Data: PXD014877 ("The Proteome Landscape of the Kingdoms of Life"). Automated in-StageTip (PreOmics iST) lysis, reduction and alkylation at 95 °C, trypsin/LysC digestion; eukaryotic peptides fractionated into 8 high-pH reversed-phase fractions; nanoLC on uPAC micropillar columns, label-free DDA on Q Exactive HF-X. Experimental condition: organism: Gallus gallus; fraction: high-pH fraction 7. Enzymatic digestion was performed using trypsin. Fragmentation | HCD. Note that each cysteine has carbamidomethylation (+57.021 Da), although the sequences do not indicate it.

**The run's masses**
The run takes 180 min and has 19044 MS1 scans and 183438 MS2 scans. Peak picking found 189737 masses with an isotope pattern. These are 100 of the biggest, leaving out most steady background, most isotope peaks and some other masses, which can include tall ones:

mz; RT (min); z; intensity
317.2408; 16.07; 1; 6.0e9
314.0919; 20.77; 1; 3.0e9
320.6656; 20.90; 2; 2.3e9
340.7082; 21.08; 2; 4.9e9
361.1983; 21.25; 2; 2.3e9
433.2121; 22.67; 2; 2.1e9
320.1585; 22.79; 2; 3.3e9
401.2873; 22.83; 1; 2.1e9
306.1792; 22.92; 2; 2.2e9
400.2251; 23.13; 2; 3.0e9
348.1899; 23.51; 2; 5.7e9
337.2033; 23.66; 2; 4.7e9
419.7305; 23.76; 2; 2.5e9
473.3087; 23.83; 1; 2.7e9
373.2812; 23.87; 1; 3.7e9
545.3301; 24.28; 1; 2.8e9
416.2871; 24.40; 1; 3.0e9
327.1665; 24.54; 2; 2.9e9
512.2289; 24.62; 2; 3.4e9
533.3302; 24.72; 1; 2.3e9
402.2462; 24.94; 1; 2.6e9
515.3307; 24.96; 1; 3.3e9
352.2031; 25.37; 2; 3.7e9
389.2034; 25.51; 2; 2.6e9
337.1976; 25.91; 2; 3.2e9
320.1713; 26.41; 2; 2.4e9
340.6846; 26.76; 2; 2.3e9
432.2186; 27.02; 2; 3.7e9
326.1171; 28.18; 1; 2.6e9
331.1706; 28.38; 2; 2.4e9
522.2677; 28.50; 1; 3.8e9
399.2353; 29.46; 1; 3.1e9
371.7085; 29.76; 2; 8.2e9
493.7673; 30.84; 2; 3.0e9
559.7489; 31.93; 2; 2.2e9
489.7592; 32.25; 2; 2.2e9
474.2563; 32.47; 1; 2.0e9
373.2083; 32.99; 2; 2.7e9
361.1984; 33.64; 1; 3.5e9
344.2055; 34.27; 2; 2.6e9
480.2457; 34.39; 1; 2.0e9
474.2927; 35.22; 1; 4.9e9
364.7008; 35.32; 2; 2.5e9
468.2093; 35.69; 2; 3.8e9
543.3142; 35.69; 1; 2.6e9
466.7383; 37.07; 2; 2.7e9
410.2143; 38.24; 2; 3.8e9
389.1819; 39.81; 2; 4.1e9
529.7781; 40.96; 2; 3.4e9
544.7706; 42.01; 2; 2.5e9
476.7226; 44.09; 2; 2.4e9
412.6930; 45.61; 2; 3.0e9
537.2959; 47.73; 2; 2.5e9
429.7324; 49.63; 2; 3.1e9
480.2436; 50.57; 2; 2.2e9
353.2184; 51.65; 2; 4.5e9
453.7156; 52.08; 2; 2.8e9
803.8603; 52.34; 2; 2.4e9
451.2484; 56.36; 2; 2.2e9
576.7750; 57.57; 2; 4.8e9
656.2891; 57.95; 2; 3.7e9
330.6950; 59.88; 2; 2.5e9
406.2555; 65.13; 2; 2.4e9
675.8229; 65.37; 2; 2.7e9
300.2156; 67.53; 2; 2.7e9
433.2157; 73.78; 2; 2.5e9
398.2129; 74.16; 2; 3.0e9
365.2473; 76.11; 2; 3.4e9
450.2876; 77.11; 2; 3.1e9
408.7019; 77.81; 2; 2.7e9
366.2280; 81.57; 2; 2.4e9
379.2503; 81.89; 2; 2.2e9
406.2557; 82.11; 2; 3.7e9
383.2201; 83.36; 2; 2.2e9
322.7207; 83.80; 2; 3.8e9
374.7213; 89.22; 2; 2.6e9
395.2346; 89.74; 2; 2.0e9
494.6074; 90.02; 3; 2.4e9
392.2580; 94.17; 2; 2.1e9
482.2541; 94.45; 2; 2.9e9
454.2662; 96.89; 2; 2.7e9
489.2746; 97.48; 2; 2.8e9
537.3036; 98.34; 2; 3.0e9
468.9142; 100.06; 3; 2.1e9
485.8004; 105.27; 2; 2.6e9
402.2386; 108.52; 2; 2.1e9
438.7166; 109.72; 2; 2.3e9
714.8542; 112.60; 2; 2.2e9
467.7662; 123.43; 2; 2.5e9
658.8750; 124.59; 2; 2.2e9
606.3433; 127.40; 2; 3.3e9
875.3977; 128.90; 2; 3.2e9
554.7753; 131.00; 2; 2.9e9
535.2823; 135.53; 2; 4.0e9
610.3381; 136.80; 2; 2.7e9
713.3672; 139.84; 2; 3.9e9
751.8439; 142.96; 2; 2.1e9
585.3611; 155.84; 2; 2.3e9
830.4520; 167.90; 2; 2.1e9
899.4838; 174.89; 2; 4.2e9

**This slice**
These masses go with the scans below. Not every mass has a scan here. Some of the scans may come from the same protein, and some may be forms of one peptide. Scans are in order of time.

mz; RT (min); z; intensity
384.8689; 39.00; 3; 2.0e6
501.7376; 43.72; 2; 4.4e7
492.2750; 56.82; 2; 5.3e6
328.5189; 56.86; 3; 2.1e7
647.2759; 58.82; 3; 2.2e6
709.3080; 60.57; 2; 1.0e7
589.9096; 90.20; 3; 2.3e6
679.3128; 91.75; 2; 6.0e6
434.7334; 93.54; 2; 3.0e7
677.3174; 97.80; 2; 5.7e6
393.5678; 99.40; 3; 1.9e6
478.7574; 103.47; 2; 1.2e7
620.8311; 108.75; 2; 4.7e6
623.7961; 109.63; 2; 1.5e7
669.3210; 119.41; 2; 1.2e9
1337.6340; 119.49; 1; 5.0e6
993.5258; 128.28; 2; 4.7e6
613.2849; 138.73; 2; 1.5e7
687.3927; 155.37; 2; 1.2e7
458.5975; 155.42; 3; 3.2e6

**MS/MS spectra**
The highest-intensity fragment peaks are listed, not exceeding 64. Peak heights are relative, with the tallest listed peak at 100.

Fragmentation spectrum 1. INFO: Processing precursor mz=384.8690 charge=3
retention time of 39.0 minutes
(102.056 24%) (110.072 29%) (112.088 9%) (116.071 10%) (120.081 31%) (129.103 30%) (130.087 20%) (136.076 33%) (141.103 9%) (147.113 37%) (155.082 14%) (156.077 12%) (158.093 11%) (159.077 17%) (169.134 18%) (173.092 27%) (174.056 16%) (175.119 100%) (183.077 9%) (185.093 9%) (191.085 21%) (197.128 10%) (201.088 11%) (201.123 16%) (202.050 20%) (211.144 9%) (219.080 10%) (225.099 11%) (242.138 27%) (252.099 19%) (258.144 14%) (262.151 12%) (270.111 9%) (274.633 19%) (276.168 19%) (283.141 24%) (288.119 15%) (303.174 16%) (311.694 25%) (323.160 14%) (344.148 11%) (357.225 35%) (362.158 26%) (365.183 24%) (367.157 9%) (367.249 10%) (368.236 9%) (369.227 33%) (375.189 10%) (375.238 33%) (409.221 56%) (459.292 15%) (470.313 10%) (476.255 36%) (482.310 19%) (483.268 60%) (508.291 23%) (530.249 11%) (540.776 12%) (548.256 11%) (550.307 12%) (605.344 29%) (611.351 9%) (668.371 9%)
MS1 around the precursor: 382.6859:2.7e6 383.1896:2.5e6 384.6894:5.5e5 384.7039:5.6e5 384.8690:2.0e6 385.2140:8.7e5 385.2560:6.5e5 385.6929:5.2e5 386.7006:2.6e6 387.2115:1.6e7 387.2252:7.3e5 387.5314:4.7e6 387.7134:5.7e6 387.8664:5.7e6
Candidates, best first:
1. SHHVSPVFSR (very high)
Annotated peaks:
175.119	y1
262.151	y2
409.221	y3
508.291	y4
605.344	y5
303.174	y5(2+)
225.099	b2
362.158	b3
548.256	b5
274.633	b5(2+)
323.160	b6(2+)
158.093	y1-NH3
344.148	b3-H2O
530.249	b5-H2O
110.072	imm. H
112.088	imm. R-NH3
120.081	imm. F

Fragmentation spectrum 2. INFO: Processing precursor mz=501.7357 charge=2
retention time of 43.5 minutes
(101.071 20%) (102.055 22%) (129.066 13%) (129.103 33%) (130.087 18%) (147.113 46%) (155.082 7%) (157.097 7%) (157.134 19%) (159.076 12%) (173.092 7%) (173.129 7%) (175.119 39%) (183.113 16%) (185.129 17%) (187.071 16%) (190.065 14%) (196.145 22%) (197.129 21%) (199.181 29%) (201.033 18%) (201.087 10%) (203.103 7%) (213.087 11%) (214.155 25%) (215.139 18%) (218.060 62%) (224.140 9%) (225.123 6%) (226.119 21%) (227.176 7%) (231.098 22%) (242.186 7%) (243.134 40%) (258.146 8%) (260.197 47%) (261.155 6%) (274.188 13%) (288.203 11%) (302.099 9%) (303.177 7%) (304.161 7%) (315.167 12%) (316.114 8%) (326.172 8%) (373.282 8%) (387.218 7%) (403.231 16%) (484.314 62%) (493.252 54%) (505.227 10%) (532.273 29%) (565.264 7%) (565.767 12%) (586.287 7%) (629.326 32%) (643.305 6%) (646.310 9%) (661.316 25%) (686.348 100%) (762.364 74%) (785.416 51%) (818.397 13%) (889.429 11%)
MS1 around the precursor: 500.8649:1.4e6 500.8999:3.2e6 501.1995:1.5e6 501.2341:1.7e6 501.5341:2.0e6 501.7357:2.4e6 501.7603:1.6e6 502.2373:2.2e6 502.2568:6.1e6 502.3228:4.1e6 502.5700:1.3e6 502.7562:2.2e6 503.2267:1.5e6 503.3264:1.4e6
Candidates, best first:
1. GCVGPEEVR (very high)
Annotated peaks:
175.119	y1
274.188	y2
403.231	y3
532.273	y4
629.326	y5
315.167	y5(2+)
686.348	y6
785.416	y7
218.060	b2
190.065	a2
102.055	imm. E

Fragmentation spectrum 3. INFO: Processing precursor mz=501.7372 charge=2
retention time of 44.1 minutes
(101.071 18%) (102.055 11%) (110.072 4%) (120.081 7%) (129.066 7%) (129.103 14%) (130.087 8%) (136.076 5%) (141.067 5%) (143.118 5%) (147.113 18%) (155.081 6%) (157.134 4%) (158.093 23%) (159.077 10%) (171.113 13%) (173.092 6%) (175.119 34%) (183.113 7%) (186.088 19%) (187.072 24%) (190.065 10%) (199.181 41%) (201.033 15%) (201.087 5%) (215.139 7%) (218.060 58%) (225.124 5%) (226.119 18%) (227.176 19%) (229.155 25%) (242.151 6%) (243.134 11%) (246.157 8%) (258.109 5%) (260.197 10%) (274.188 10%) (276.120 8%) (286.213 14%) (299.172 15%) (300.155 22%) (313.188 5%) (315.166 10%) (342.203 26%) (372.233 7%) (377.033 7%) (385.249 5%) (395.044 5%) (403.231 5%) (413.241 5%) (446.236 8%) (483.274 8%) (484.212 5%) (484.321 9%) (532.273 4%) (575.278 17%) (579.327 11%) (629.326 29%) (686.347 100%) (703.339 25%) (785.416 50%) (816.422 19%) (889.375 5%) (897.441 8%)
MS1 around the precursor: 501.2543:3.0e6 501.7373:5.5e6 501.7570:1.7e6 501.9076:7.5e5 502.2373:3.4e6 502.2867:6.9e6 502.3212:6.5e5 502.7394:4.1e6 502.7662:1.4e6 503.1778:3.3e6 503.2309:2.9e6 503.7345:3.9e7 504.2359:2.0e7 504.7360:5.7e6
The same precursor as scan 2. Recurring here: that scan's y1, y2, y3, y4, y5, y5(2+), y6 and y7.
Candidates, best first:
1. GCVGPEEVR (very high)
Annotated peaks:
175.119	y1
274.188	y2
403.231	y3
532.273	y4
629.326	y5
315.166	y5(2+)
686.347	y6
785.416	y7
218.060	b2
158.093	y1-NH3
190.065	a2
102.055	imm. E

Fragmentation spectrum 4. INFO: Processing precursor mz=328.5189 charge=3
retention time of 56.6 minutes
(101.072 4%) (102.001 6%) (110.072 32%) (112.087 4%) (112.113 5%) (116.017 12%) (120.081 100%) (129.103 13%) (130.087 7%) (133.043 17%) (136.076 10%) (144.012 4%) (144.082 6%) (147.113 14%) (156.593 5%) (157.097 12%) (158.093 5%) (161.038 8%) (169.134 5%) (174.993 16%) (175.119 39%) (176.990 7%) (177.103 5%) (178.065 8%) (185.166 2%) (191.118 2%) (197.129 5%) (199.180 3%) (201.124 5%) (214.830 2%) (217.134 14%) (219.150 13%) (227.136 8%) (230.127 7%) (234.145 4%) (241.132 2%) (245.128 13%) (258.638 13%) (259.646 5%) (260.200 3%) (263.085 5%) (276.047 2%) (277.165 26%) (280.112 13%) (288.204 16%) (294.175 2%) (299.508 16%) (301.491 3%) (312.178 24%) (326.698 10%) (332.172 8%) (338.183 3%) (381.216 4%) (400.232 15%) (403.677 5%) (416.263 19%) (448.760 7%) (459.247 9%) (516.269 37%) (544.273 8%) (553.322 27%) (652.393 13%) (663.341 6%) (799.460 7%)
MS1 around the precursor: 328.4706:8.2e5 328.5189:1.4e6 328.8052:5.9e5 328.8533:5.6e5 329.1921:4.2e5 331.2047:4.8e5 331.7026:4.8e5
Candidates, best first:
1. SPFVHQLR (very high)
Annotated peaks:
175.119	y1
288.204	y2
416.263	y3
553.322	y4
277.165	y4(2+)
652.393	y5
326.698	y5(2+)
799.460	y6
400.232	y6(2+)
448.760	y7(2+)
299.508	y7(3+)
158.093	y1-NH3
157.097	a2
217.134	internal-PF-CO
245.128	internal-PF
101.072	imm. Q
110.072	imm. H
112.087	imm. R-NH3
120.081	imm. F

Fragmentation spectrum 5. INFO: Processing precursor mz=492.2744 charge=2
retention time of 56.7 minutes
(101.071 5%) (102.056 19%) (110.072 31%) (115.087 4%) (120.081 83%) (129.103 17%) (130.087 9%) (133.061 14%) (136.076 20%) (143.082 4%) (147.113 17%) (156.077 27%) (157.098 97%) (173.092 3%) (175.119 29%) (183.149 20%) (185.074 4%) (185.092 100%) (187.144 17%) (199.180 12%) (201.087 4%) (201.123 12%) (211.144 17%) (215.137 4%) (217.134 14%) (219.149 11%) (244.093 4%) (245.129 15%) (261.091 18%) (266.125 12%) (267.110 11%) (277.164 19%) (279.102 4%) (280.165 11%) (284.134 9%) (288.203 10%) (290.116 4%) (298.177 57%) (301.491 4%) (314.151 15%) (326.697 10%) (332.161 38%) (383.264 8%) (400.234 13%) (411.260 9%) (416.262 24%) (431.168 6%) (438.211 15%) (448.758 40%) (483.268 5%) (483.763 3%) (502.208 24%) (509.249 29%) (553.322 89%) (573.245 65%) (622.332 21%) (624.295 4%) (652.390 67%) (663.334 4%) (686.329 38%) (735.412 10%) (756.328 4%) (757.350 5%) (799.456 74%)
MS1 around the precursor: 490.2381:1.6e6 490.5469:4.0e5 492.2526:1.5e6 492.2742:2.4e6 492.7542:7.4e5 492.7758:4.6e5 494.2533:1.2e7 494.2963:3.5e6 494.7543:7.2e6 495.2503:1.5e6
Same neutral mass as scan 4, in a different charge state and at about the same time. The peaks in common include that scan's y3, y4, y4(2+), y5, y5(2+), y6, y6(2+) and y7(2+).
Candidates, best first:
1. SPFVHQLR (very high)
Annotated peaks:
175.119	y1
288.203	y2
416.262	y3
553.322	y4
277.164	y4(2+)
652.390	y5
326.697	y5(2+)
799.456	y6
400.234	y6(2+)
448.758	y7(2+)
185.092	b2
332.161	b3
314.151	b3-H2O
157.098	a2
483.268	precursor-H2O(2+)
483.763	precursor-NH3(2+)
217.134	internal-PF-CO
245.129	internal-PF
266.125	internal-HQ
101.071	imm. Q
110.072	imm. H
120.081	imm. F

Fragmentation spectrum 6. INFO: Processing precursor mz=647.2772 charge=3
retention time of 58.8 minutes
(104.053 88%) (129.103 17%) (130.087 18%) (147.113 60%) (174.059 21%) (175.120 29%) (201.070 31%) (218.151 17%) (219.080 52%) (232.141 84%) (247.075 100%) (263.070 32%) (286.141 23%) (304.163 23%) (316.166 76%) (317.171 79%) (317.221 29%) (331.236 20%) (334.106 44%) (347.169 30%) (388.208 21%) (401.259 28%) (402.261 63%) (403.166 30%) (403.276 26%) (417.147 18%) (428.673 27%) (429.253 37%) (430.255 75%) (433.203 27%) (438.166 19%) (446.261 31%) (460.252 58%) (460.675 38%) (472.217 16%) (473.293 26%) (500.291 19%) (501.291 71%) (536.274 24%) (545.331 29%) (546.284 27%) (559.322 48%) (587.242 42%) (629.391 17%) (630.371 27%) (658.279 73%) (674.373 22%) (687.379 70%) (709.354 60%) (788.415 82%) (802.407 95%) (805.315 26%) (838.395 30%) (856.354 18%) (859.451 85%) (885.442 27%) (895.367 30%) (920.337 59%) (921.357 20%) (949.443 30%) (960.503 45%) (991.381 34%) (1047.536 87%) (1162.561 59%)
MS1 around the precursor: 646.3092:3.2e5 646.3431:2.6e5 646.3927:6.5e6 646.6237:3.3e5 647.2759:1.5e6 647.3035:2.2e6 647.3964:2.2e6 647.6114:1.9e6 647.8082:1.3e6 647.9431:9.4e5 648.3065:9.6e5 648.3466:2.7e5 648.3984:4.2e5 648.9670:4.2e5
Candidates, best first:
1. RDAEDAM(+15.99)DAM(+15.99)DGAVLDGR (very high)
Annotated peaks:
175.120	y1
232.141	y2
347.169	y3
460.252	y4
559.322	y5
687.379	y7
802.407	y8
949.443	y9
472.217	b4
587.242	b5
658.279	b6
805.315	b7
920.337	b8
460.675	b8(2+)
991.381	b9
885.442	y9-CH4SO
286.141	internal-LDG
104.053	imm. M
Probably co-isolated: MDSTANEVEAVK [z=2] - y1 147.113, b2 247.075, y3 317.221, b3 334.106, y4 446.261, y5 545.331, y6 674.373, y7 788.415, y8 859.451, y9 960.503, y10 1047.536, y11 1162.561

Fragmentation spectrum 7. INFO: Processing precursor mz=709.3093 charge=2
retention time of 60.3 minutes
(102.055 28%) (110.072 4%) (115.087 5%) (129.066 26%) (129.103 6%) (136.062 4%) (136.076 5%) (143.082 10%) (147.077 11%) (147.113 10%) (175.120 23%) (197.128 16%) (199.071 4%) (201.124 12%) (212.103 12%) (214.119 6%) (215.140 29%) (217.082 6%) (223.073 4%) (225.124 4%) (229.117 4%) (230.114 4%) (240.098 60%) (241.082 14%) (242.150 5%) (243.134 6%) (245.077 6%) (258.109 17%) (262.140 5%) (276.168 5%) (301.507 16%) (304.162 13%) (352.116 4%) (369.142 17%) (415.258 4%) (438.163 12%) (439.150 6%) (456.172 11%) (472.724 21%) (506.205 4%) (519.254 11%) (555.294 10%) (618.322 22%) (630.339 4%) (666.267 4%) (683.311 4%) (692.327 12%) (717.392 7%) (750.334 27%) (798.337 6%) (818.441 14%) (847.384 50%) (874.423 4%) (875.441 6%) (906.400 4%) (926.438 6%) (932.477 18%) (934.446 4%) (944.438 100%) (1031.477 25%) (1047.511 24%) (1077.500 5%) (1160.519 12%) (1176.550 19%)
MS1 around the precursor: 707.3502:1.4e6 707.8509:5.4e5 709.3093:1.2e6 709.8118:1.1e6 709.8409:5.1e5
Candidates, best first:
1. EQESPPPFEDDK (very high)
Annotated peaks:
147.113	y1
262.140	y2
506.205	y4
750.334	y6
847.384	y7
944.438	y8
472.724	y8(2+)
1031.477	y9
1160.519	y10
258.109	b2
129.103	y1-H2O
926.438	y8-H2O
240.098	b2-H2O
241.082	b2-NH3
369.142	b3-H2O
456.172	b4-H2O
102.055	a1
230.114	a2
199.071	internal-ES-H2O
217.082	internal-ES
245.077	internal-ED

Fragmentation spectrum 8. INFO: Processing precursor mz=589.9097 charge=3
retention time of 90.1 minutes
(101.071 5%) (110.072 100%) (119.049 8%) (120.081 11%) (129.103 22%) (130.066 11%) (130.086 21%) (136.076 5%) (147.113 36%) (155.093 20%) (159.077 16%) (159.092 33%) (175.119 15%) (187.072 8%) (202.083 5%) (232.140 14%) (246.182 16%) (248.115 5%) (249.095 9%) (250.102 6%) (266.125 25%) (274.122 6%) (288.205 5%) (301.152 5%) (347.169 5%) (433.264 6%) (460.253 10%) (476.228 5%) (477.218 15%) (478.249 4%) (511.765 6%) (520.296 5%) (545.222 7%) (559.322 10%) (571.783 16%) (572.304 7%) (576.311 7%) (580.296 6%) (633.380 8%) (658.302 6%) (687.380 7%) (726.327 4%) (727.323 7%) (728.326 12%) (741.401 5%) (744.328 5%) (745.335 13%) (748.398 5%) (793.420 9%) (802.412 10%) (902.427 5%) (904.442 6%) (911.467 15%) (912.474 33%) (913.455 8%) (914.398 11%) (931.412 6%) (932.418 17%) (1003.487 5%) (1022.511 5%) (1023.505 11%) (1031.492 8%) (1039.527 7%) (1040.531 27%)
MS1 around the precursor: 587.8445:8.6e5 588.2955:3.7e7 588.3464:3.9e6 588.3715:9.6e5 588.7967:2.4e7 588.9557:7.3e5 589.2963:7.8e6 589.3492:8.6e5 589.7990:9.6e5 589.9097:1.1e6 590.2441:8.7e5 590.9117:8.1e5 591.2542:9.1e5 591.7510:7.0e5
Relative to scan 6, the neutral mass is about 172.10 Da lighter. Recurring here: scan 6's y1, y2, y3, y4, y5, y7 and y8.
Candidates, best first:
1. DAEDAMDAM(+15.99)DGAVLDGR (low)
2. DAEDAM(+15.99)DAMDGAVLDGR (low)
The fragments leave the site open.
Annotated peaks (top candidate):
175.119	y1
232.140	y2
347.169	y3
460.253	y4
559.322	y5
687.380	y7
802.412	y8
187.072	b2
932.418	y9-NH3
159.077	a2

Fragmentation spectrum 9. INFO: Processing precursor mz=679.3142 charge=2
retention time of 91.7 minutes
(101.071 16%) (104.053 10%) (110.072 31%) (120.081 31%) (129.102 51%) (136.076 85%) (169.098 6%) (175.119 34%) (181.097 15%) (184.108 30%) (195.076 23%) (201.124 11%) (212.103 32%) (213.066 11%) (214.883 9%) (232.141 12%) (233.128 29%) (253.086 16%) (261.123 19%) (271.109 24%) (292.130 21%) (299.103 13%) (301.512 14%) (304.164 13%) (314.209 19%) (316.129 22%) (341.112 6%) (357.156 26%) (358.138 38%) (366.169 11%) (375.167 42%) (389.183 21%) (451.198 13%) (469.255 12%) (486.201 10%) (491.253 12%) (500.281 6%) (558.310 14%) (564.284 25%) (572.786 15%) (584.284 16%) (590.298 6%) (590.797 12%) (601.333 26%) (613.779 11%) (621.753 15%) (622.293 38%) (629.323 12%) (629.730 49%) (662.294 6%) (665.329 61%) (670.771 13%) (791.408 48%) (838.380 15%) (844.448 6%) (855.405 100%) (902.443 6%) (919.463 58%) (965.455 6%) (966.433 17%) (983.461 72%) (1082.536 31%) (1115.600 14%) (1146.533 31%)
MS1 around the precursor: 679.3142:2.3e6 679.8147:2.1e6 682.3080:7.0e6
Candidates, best first:
1. NPYQW(+3.99)TLM(+15.99)ER (high)
Annotated peaks:
175.119	y1
304.164	y2
451.198	y3
564.284	y4
665.329	y5
855.405	y6
983.461	y7
1146.533	y8
622.293	y9(2+)
212.103	b2
375.167	b3
500.281	y4-CH4SO
601.333	y5-CH4SO
791.408	y6-CH4SO
838.380	y6-NH3
919.463	y7-CH4SO
965.455	y7-H2O
966.433	y7-NH3
1082.536	y8-CH4SO
590.298	y9-CH4SO(2+)
613.779	y9-NH3(2+)
195.076	b2-NH3
357.156	b3-H2O
358.138	b3-NH3
486.201	b4-NH3
184.108	a2
233.128	internal-PY-CO
261.123	internal-PY
292.130	internal-YQ
389.183	internal-PYQ
101.071	imm. Q
104.053	imm. M
136.076	imm. Y

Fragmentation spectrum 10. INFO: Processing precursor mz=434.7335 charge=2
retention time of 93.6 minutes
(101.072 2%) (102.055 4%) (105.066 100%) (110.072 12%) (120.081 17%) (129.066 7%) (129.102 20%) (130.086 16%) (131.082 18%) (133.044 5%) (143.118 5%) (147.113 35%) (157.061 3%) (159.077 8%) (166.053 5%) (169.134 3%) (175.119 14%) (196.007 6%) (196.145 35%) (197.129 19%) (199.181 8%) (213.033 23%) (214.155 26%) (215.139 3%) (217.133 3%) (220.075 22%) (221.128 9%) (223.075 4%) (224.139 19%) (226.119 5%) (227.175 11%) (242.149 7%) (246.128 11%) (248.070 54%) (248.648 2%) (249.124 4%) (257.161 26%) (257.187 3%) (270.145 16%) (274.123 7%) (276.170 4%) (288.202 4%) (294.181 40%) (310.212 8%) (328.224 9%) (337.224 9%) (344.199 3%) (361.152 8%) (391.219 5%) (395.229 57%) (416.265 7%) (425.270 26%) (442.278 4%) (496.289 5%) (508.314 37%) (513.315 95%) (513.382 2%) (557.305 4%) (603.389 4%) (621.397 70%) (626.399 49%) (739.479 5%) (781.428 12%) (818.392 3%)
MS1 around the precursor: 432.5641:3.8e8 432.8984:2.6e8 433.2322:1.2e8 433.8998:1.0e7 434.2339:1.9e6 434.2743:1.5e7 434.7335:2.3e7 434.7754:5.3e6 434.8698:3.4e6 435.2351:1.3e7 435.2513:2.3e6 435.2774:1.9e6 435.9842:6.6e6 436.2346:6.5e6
Candidates, best first:
1. SCLITFK (very high)
Annotated peaks:
147.113	y1
294.181	y2
395.229	y3
508.314	y4
621.397	y5
781.428	y6
391.219	y6(2+)
248.070	b2
361.152	b3
129.102	y1-H2O
130.086	y1-NH3
276.170	y2-H2O
603.389	y5-H2O
220.075	a2
310.212	internal-LIT-H2O
328.224	internal-LIT
120.081	imm. F
133.044	imm. C(cam)

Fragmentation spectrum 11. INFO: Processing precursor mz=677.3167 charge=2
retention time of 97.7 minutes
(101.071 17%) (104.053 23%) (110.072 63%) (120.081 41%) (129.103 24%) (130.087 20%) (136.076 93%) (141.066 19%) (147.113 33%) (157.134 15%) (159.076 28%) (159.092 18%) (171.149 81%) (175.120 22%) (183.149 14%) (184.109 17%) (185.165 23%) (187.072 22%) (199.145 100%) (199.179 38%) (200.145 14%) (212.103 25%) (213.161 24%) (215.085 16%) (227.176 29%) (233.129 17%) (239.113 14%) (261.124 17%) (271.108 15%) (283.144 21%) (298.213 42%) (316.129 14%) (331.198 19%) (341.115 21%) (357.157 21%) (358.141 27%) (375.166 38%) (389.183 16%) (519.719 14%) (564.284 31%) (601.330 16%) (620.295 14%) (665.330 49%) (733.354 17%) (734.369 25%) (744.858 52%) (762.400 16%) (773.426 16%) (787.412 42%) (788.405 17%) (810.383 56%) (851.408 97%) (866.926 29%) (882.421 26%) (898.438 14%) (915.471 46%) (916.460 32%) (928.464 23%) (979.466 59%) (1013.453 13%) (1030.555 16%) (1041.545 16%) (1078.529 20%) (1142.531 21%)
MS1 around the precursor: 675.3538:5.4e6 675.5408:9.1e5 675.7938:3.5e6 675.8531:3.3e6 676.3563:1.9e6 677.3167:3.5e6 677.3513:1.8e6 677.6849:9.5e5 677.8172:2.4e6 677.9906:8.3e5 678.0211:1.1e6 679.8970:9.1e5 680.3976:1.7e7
Against scan 9, the neutral mass is about 4.00 Da lighter. The peaks in common include that scan's b2, b3, y1, y4 and y5. Moved by the same mass, divided by the ion's charge: scan 9's y6 to 851.408, y7 to 979.466, y8 to 1142.531, y9(2+) to 620.295.
Candidates, best first:
1. NPYQWTLM(+15.99)ER (very high)
Annotated peaks:
175.120	y1
564.284	y4
665.330	y5
851.408	y6
979.466	y7
1142.531	y8
620.295	y9(2+)
212.103	b2
375.166	b3
601.330	y5-CH4SO
787.412	y6-CH4SO
915.471	y7-CH4SO
1078.529	y8-CH4SO
357.157	b3-H2O
358.141	b3-NH3
184.109	a2
389.183	internal-PYQ
101.071	imm. Q
104.053	imm. M
136.076	imm. Y
159.092	imm. W

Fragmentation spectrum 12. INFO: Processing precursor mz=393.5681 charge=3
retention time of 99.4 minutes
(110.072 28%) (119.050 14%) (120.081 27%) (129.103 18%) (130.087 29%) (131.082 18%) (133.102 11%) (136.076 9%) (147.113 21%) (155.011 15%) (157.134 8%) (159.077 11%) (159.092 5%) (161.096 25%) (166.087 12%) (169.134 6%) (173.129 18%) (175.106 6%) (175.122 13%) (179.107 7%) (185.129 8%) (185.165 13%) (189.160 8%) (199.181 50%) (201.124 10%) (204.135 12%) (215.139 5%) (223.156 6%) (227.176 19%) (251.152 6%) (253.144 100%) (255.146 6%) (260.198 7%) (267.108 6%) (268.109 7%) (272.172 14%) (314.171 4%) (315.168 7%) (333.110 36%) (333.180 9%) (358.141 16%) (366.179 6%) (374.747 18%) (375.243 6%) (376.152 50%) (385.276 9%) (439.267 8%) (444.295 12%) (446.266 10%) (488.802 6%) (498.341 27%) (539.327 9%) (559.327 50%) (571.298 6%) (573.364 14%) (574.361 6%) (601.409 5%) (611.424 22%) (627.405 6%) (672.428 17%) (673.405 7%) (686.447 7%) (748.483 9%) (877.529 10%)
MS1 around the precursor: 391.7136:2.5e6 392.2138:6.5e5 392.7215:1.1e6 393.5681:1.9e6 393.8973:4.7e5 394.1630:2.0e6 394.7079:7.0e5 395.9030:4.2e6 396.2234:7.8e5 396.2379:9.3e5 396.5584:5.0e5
Candidates, best first:
1. TTVEHLLLPR (very high)
Annotated peaks:
175.122	y1
272.172	y2
498.341	y4
611.424	y5
748.483	y6
374.747	y6(2+)
877.529	y7
439.267	y7(2+)
488.802	y8(2+)
539.327	y9(2+)
255.146	y2-NH3
175.106	a2
110.072	imm. H

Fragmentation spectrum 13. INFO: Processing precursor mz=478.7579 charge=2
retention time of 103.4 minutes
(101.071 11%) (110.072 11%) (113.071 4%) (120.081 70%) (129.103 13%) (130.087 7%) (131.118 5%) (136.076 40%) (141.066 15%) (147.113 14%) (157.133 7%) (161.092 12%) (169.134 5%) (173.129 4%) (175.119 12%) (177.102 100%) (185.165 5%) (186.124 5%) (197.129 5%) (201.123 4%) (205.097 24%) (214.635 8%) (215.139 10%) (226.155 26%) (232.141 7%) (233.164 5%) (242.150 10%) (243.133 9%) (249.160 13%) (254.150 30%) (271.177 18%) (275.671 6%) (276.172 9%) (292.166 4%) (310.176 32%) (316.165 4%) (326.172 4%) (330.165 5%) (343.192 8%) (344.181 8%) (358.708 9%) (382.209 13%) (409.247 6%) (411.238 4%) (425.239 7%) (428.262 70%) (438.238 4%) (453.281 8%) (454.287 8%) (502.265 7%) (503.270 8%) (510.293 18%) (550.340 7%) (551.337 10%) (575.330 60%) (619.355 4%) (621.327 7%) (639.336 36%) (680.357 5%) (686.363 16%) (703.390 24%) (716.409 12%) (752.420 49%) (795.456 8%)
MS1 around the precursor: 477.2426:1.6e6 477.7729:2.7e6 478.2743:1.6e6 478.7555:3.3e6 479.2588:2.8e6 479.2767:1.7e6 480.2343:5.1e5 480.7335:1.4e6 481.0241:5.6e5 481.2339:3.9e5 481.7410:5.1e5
Candidates, best first:
1. GFLETVYK (very high)
Annotated peaks:
147.113	y1
310.176	y2
409.247	y3
510.293	y4
639.336	y5
752.420	y6
205.097	b2
129.103	y1-H2O
130.087	y1-NH3
292.166	y2-H2O
621.327	y5-H2O
177.102	a2
173.129	internal-TV-CO
201.123	internal-TV
215.139	internal-LE-CO
243.133	internal-LE
326.172	internal-LET-H2O
330.165	internal-ETV
344.181	internal-LET
120.081	imm. F
136.076	imm. Y

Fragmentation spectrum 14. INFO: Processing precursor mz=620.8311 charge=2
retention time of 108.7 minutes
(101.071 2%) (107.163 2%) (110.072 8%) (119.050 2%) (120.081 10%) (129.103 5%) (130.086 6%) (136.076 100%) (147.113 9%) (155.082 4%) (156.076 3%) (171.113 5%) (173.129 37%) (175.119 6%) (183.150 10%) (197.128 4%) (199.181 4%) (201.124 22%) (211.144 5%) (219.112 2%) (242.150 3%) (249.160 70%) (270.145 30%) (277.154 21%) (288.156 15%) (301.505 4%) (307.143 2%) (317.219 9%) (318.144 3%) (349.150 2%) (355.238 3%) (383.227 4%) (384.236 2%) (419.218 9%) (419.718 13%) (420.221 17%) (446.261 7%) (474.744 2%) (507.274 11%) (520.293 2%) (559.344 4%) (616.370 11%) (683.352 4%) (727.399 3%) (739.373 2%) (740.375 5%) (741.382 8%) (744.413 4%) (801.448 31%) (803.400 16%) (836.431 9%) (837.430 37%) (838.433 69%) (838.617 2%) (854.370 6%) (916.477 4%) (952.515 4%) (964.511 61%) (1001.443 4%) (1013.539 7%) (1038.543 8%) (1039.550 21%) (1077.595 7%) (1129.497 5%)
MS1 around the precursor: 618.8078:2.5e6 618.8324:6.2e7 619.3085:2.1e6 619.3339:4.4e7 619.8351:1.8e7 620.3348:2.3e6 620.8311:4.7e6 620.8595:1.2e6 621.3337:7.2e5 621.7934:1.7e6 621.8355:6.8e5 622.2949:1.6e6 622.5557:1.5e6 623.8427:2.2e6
Candidates, best first:
1. YLYGQGLEGLK (very high)
Annotated peaks:
147.113	y1
317.219	y3
446.261	y4
559.344	y5
616.370	y6
801.448	y8
964.511	y9
1077.595	y10
277.154	b2
129.103	y1-H2O
130.086	y1-NH3
727.399	y7-NH3
249.160	a2
171.113	internal-GL
349.150	internal-YGQ
101.071	imm. Q
136.076	imm. Y

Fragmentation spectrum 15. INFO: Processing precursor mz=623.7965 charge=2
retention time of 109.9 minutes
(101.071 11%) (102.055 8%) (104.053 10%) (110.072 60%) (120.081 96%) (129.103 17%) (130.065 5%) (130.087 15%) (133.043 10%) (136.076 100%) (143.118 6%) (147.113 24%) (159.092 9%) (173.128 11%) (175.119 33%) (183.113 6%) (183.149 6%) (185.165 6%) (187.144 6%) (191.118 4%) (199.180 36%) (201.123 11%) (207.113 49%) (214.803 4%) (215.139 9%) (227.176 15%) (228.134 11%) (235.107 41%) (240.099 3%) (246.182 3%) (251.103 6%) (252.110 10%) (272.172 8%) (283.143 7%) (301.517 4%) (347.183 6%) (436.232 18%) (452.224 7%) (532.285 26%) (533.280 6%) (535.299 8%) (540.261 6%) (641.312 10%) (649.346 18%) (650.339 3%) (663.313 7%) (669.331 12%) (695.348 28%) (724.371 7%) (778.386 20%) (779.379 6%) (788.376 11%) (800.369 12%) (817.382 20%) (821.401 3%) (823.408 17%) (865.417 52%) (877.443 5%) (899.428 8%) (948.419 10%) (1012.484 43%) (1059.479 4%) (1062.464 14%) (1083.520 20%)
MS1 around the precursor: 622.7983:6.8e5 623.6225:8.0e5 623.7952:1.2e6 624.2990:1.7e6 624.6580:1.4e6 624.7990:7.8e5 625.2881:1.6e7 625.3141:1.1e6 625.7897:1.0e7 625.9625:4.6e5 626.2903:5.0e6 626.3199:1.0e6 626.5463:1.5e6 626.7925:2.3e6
Candidates, best first:
1. YAFSENVFNR (very high)
Annotated peaks:
175.119	y1
436.232	y3
535.299	y4
649.346	y5
778.386	y6
865.417	y7
1012.484	y8
1083.520	y9
235.107	b2
207.113	a2
102.055	imm. E
120.081	imm. F
136.076	imm. Y

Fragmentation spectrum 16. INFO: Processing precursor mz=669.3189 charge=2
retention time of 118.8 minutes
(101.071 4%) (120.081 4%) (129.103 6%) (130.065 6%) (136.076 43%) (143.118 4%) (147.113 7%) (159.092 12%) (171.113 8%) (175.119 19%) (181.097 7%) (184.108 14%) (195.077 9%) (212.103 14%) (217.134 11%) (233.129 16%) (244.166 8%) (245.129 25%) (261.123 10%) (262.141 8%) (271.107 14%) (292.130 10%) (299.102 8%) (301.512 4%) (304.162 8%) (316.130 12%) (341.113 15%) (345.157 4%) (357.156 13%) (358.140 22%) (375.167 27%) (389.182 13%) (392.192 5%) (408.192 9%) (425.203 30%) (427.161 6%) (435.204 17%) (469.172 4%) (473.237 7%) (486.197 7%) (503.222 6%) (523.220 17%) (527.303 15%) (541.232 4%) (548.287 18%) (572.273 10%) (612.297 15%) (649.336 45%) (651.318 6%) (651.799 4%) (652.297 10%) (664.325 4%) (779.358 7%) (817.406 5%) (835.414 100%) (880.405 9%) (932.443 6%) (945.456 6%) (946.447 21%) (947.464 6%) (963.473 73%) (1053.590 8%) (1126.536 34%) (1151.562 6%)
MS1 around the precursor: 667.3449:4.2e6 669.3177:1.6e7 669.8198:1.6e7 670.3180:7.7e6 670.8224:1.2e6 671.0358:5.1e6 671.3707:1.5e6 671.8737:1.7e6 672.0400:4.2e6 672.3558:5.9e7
Against scan 11, this peptide measures about 16.00 Da lighter. Shared peaks include that scan's b2, b3 and y1. Moved by the same mass: that scan's y4 to 548.287, y5 to 649.336, y6 to 835.414, y7 to 963.473, y8 to 1126.536.
Candidates, best first:
1. NPYQWTLMER (very high)
Annotated peaks:
175.119	y1
304.162	y2
435.204	y3
548.287	y4
649.336	y5
835.414	y6
963.473	y7
1126.536	y8
612.297	y9(2+)
212.103	b2
375.167	b3
503.222	b4
817.406	y6-H2O
945.456	y7-H2O
946.447	y7-NH3
473.237	y7-H2O(2+)
195.077	b2-NH3
357.156	b3-H2O
358.140	b3-NH3
486.197	b4-NH3
184.108	a2
233.129	internal-PY-CO
261.123	internal-PY
292.130	internal-YQ
389.182	internal-PYQ
101.071	imm. Q
136.076	imm. Y
159.092	imm. W

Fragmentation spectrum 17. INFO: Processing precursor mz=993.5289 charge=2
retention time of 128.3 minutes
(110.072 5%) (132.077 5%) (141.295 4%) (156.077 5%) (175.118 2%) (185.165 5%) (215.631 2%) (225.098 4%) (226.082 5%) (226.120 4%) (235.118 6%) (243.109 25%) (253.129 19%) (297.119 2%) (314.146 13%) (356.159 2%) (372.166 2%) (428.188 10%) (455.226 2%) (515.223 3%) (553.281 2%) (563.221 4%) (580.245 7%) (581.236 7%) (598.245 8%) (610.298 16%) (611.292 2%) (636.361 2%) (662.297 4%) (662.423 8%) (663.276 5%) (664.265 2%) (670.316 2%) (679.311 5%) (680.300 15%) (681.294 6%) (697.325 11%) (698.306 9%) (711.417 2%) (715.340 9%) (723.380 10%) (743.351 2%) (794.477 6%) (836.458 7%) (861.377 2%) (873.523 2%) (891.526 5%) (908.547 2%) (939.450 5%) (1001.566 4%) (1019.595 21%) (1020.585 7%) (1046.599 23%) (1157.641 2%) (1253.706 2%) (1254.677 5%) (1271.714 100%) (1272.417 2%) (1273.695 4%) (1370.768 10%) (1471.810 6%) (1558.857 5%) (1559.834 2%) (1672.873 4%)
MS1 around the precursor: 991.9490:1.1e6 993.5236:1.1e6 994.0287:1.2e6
Candidates, best first:
1. NQANSTVPQPLLLGTAQPH (very high)
Annotated peaks:
156.077	y1
253.129	y2
553.281	y5
610.298	y6
723.380	y7
836.458	y8
1046.599	y10
1271.714	y12
636.361	y12(2+)
1370.768	y13
1471.810	y14
1558.857	y15
243.109	b2
314.146	b3
428.188	b4
515.223	b5
715.340	b7
235.118	y2-H2O
1157.641	y11-NH3
1253.706	y12-H2O
1254.677	y12-NH3
225.098	b2-H2O
226.082	b2-NH3
297.119	b3-NH3
697.325	b7-H2O
698.306	b7-NH3
226.120	internal-PQ
662.423	internal-PQPLLL
110.072	imm. H

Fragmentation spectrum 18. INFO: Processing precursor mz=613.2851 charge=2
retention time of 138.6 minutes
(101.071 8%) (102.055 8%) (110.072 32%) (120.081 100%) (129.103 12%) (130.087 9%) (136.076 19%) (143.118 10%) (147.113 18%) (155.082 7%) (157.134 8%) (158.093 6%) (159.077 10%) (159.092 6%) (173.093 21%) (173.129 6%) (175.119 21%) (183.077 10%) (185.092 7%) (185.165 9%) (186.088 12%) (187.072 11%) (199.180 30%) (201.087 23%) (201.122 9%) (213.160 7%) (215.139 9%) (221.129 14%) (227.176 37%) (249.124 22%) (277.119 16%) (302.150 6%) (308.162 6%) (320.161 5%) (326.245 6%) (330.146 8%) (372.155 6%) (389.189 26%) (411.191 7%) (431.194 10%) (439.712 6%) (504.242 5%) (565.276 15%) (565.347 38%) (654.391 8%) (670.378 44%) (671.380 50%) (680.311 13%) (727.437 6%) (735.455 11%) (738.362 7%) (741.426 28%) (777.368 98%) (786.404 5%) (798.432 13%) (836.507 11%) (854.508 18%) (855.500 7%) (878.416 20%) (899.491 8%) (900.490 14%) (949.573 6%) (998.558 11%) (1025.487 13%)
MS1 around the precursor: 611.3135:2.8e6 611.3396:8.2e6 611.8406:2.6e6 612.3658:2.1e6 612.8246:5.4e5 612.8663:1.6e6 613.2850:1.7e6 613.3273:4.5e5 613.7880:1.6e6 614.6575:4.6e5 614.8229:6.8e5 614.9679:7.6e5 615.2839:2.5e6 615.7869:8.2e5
Candidates, best first:
1. EAFTPDGWFR (very high)
Annotated peaks:
175.119	y1
680.311	y5
777.368	y6
389.189	y6(2+)
878.416	y7
439.712	y7(2+)
1025.487	y8
201.087	b2
158.093	y1-NH3
504.242	y8-H2O(2+)
183.077	b2-H2O
330.146	b3-H2O
431.194	b4-H2O
102.055	a1
173.093	a2
320.161	a3
120.081	imm. F
159.092	imm. W

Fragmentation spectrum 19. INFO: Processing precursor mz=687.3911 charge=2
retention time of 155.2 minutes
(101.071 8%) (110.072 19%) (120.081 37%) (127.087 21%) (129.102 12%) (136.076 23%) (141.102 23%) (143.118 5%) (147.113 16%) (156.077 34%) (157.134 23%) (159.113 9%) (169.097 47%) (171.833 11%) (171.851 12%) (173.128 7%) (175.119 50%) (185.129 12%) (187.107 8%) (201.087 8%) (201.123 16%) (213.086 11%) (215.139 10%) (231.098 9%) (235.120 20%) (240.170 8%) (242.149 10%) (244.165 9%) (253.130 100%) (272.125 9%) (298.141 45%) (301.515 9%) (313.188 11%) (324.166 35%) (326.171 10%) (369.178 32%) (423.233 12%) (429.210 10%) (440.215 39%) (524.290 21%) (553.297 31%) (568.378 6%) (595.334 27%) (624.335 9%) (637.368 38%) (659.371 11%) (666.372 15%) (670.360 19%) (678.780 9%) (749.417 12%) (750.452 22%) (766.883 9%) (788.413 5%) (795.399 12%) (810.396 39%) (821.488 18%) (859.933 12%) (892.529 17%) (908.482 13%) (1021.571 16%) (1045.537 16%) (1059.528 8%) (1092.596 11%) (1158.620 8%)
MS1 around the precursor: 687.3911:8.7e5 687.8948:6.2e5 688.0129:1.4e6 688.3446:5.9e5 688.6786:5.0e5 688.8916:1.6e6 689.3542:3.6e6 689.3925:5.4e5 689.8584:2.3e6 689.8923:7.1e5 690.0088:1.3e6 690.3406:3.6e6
Candidates, best first:
1. ALPAEAAILTVAPH (very high)
Annotated peaks:
156.077	y1
253.130	y2
324.166	y3
423.233	y4
524.290	y5
637.368	y6
750.452	y7
821.488	y8
892.529	y9
1021.571	y10
1092.596	y11
595.334	y12(2+)
185.129	b2
553.297	b6
624.335	b7
235.120	y2-H2O
157.134	a2
272.125	internal-AEA
298.141	internal-PAE
369.178	internal-PAEA
440.215	internal-PAEAA
110.072	imm. H

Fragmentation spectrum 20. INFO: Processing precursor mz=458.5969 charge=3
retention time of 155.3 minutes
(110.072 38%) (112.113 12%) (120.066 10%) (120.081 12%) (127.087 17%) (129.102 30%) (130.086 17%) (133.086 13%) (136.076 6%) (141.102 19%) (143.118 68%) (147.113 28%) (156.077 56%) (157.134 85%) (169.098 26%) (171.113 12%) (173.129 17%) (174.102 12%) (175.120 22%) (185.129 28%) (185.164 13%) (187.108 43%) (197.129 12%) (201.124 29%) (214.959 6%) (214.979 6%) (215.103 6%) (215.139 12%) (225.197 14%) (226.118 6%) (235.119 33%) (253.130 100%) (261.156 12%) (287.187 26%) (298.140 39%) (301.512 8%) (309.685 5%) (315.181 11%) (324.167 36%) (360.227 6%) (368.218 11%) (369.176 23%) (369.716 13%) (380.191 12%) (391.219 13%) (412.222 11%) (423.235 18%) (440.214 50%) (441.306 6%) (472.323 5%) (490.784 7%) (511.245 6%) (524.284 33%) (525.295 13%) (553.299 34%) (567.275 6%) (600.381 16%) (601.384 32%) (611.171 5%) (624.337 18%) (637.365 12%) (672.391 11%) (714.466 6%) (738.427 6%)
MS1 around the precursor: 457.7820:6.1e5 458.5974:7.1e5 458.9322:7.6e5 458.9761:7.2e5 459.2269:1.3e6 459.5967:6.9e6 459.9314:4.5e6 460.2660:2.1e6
The same neutral mass as scan 19, at another charge and at about the same time. Shared peaks include that scan's b6, b7, y1, y2, y3, y4, y5 and y6.
Candidates, best first:
1. ALPAEAAILTVAPH (very high)
Annotated peaks:
156.077	y1
253.130	y2
324.167	y3
423.235	y4
524.284	y5
637.365	y6
185.129	b2
553.299	b6
624.337	b7
235.119	y2-H2O
157.134	a2
298.140	internal-PAE
369.176	internal-PAEA
440.214	internal-PAEAA
110.072	imm. H

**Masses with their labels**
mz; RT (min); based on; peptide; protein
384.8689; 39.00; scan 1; SHHVSPVFSR; ACSF3
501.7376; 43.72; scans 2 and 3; GCVGPEEVR; OXA1L
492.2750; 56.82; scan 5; SPFVHQLR; LPCAT1
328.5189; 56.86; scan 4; SPFVHQLR; LPCAT1
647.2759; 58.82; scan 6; RDAEDAM(+15.99)DAM(+15.99)DGAVLDGR; SRSF2
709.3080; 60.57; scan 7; EQESPPPFEDDK; PPP4R1L
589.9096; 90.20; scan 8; DAEDAMDAM(+15.99)DGAVLDGR (site uncertain); SRSF2
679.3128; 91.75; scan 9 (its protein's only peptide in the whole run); NPYQW(+3.99)TLM(+15.99)ER; NDUFA1 (rests on one peptide)
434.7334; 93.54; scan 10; SCLITFK; LPCAT1
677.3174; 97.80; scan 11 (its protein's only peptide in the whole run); NPYQWTLM(+15.99)ER; NDUFA1 (rests on one peptide)
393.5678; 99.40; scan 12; TTVEHLLLPR; PPP4R1L
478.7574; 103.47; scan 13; GFLETVYK; CENPI
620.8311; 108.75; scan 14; YLYGQGLEGLK; CENPI
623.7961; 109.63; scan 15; YAFSENVFNR; PPP4R1L
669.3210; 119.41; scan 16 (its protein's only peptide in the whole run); NPYQWTLMER; NDUFA1 (rests on one peptide)
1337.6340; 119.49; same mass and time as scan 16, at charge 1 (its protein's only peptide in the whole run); NPYQWTLMER; NDUFA1 (rests on one peptide)
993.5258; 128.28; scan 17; NQANSTVPQPLLLGTAQPH; CENPI
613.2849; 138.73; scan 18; EAFTPDGWFR; ACSF3
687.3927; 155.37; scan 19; ALPAEAAILTVAPH; LPCAT1
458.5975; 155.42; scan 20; ALPAEAAILTVAPH; LPCAT1

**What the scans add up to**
- Scans 1 and 18: 2 peptides of Acyl-CoA synthetase family member 3 (ACSF3, A0A8V0XQL7). These scans cover residues 47-56 and 453-462 of its 699 residues.
- Scans 4, 5, 10, 19 and 20: 3 peptides of Lysophosphatidylcholine acyltransferase 1 (LPCAT1, A0A8V0XY23). These scans cover residues 24-31, 116-129 and 208-214 of its 526 residues.
- Scans 6 and 8: 2 peptides of Serine/arginine-rich splicing factor 2 (SRSF2, P30352). These scans cover residues 66-83 of its 221 residues.
- Scans 7, 12 and 15: 3 peptides of Protein phosphatase 4 regulatory subunit 1 like (pseudo (PPP4R1L, E1BTJ9). These scans cover residues 53-62, 206-215 and 608-619 of its 956 residues.
- Scans 13, 14 and 17: 3 peptides of Centromere protein I (CENPI, Q8AYS7). These scans cover residues 271-289, 406-413 and 718-728 of its 753 residues.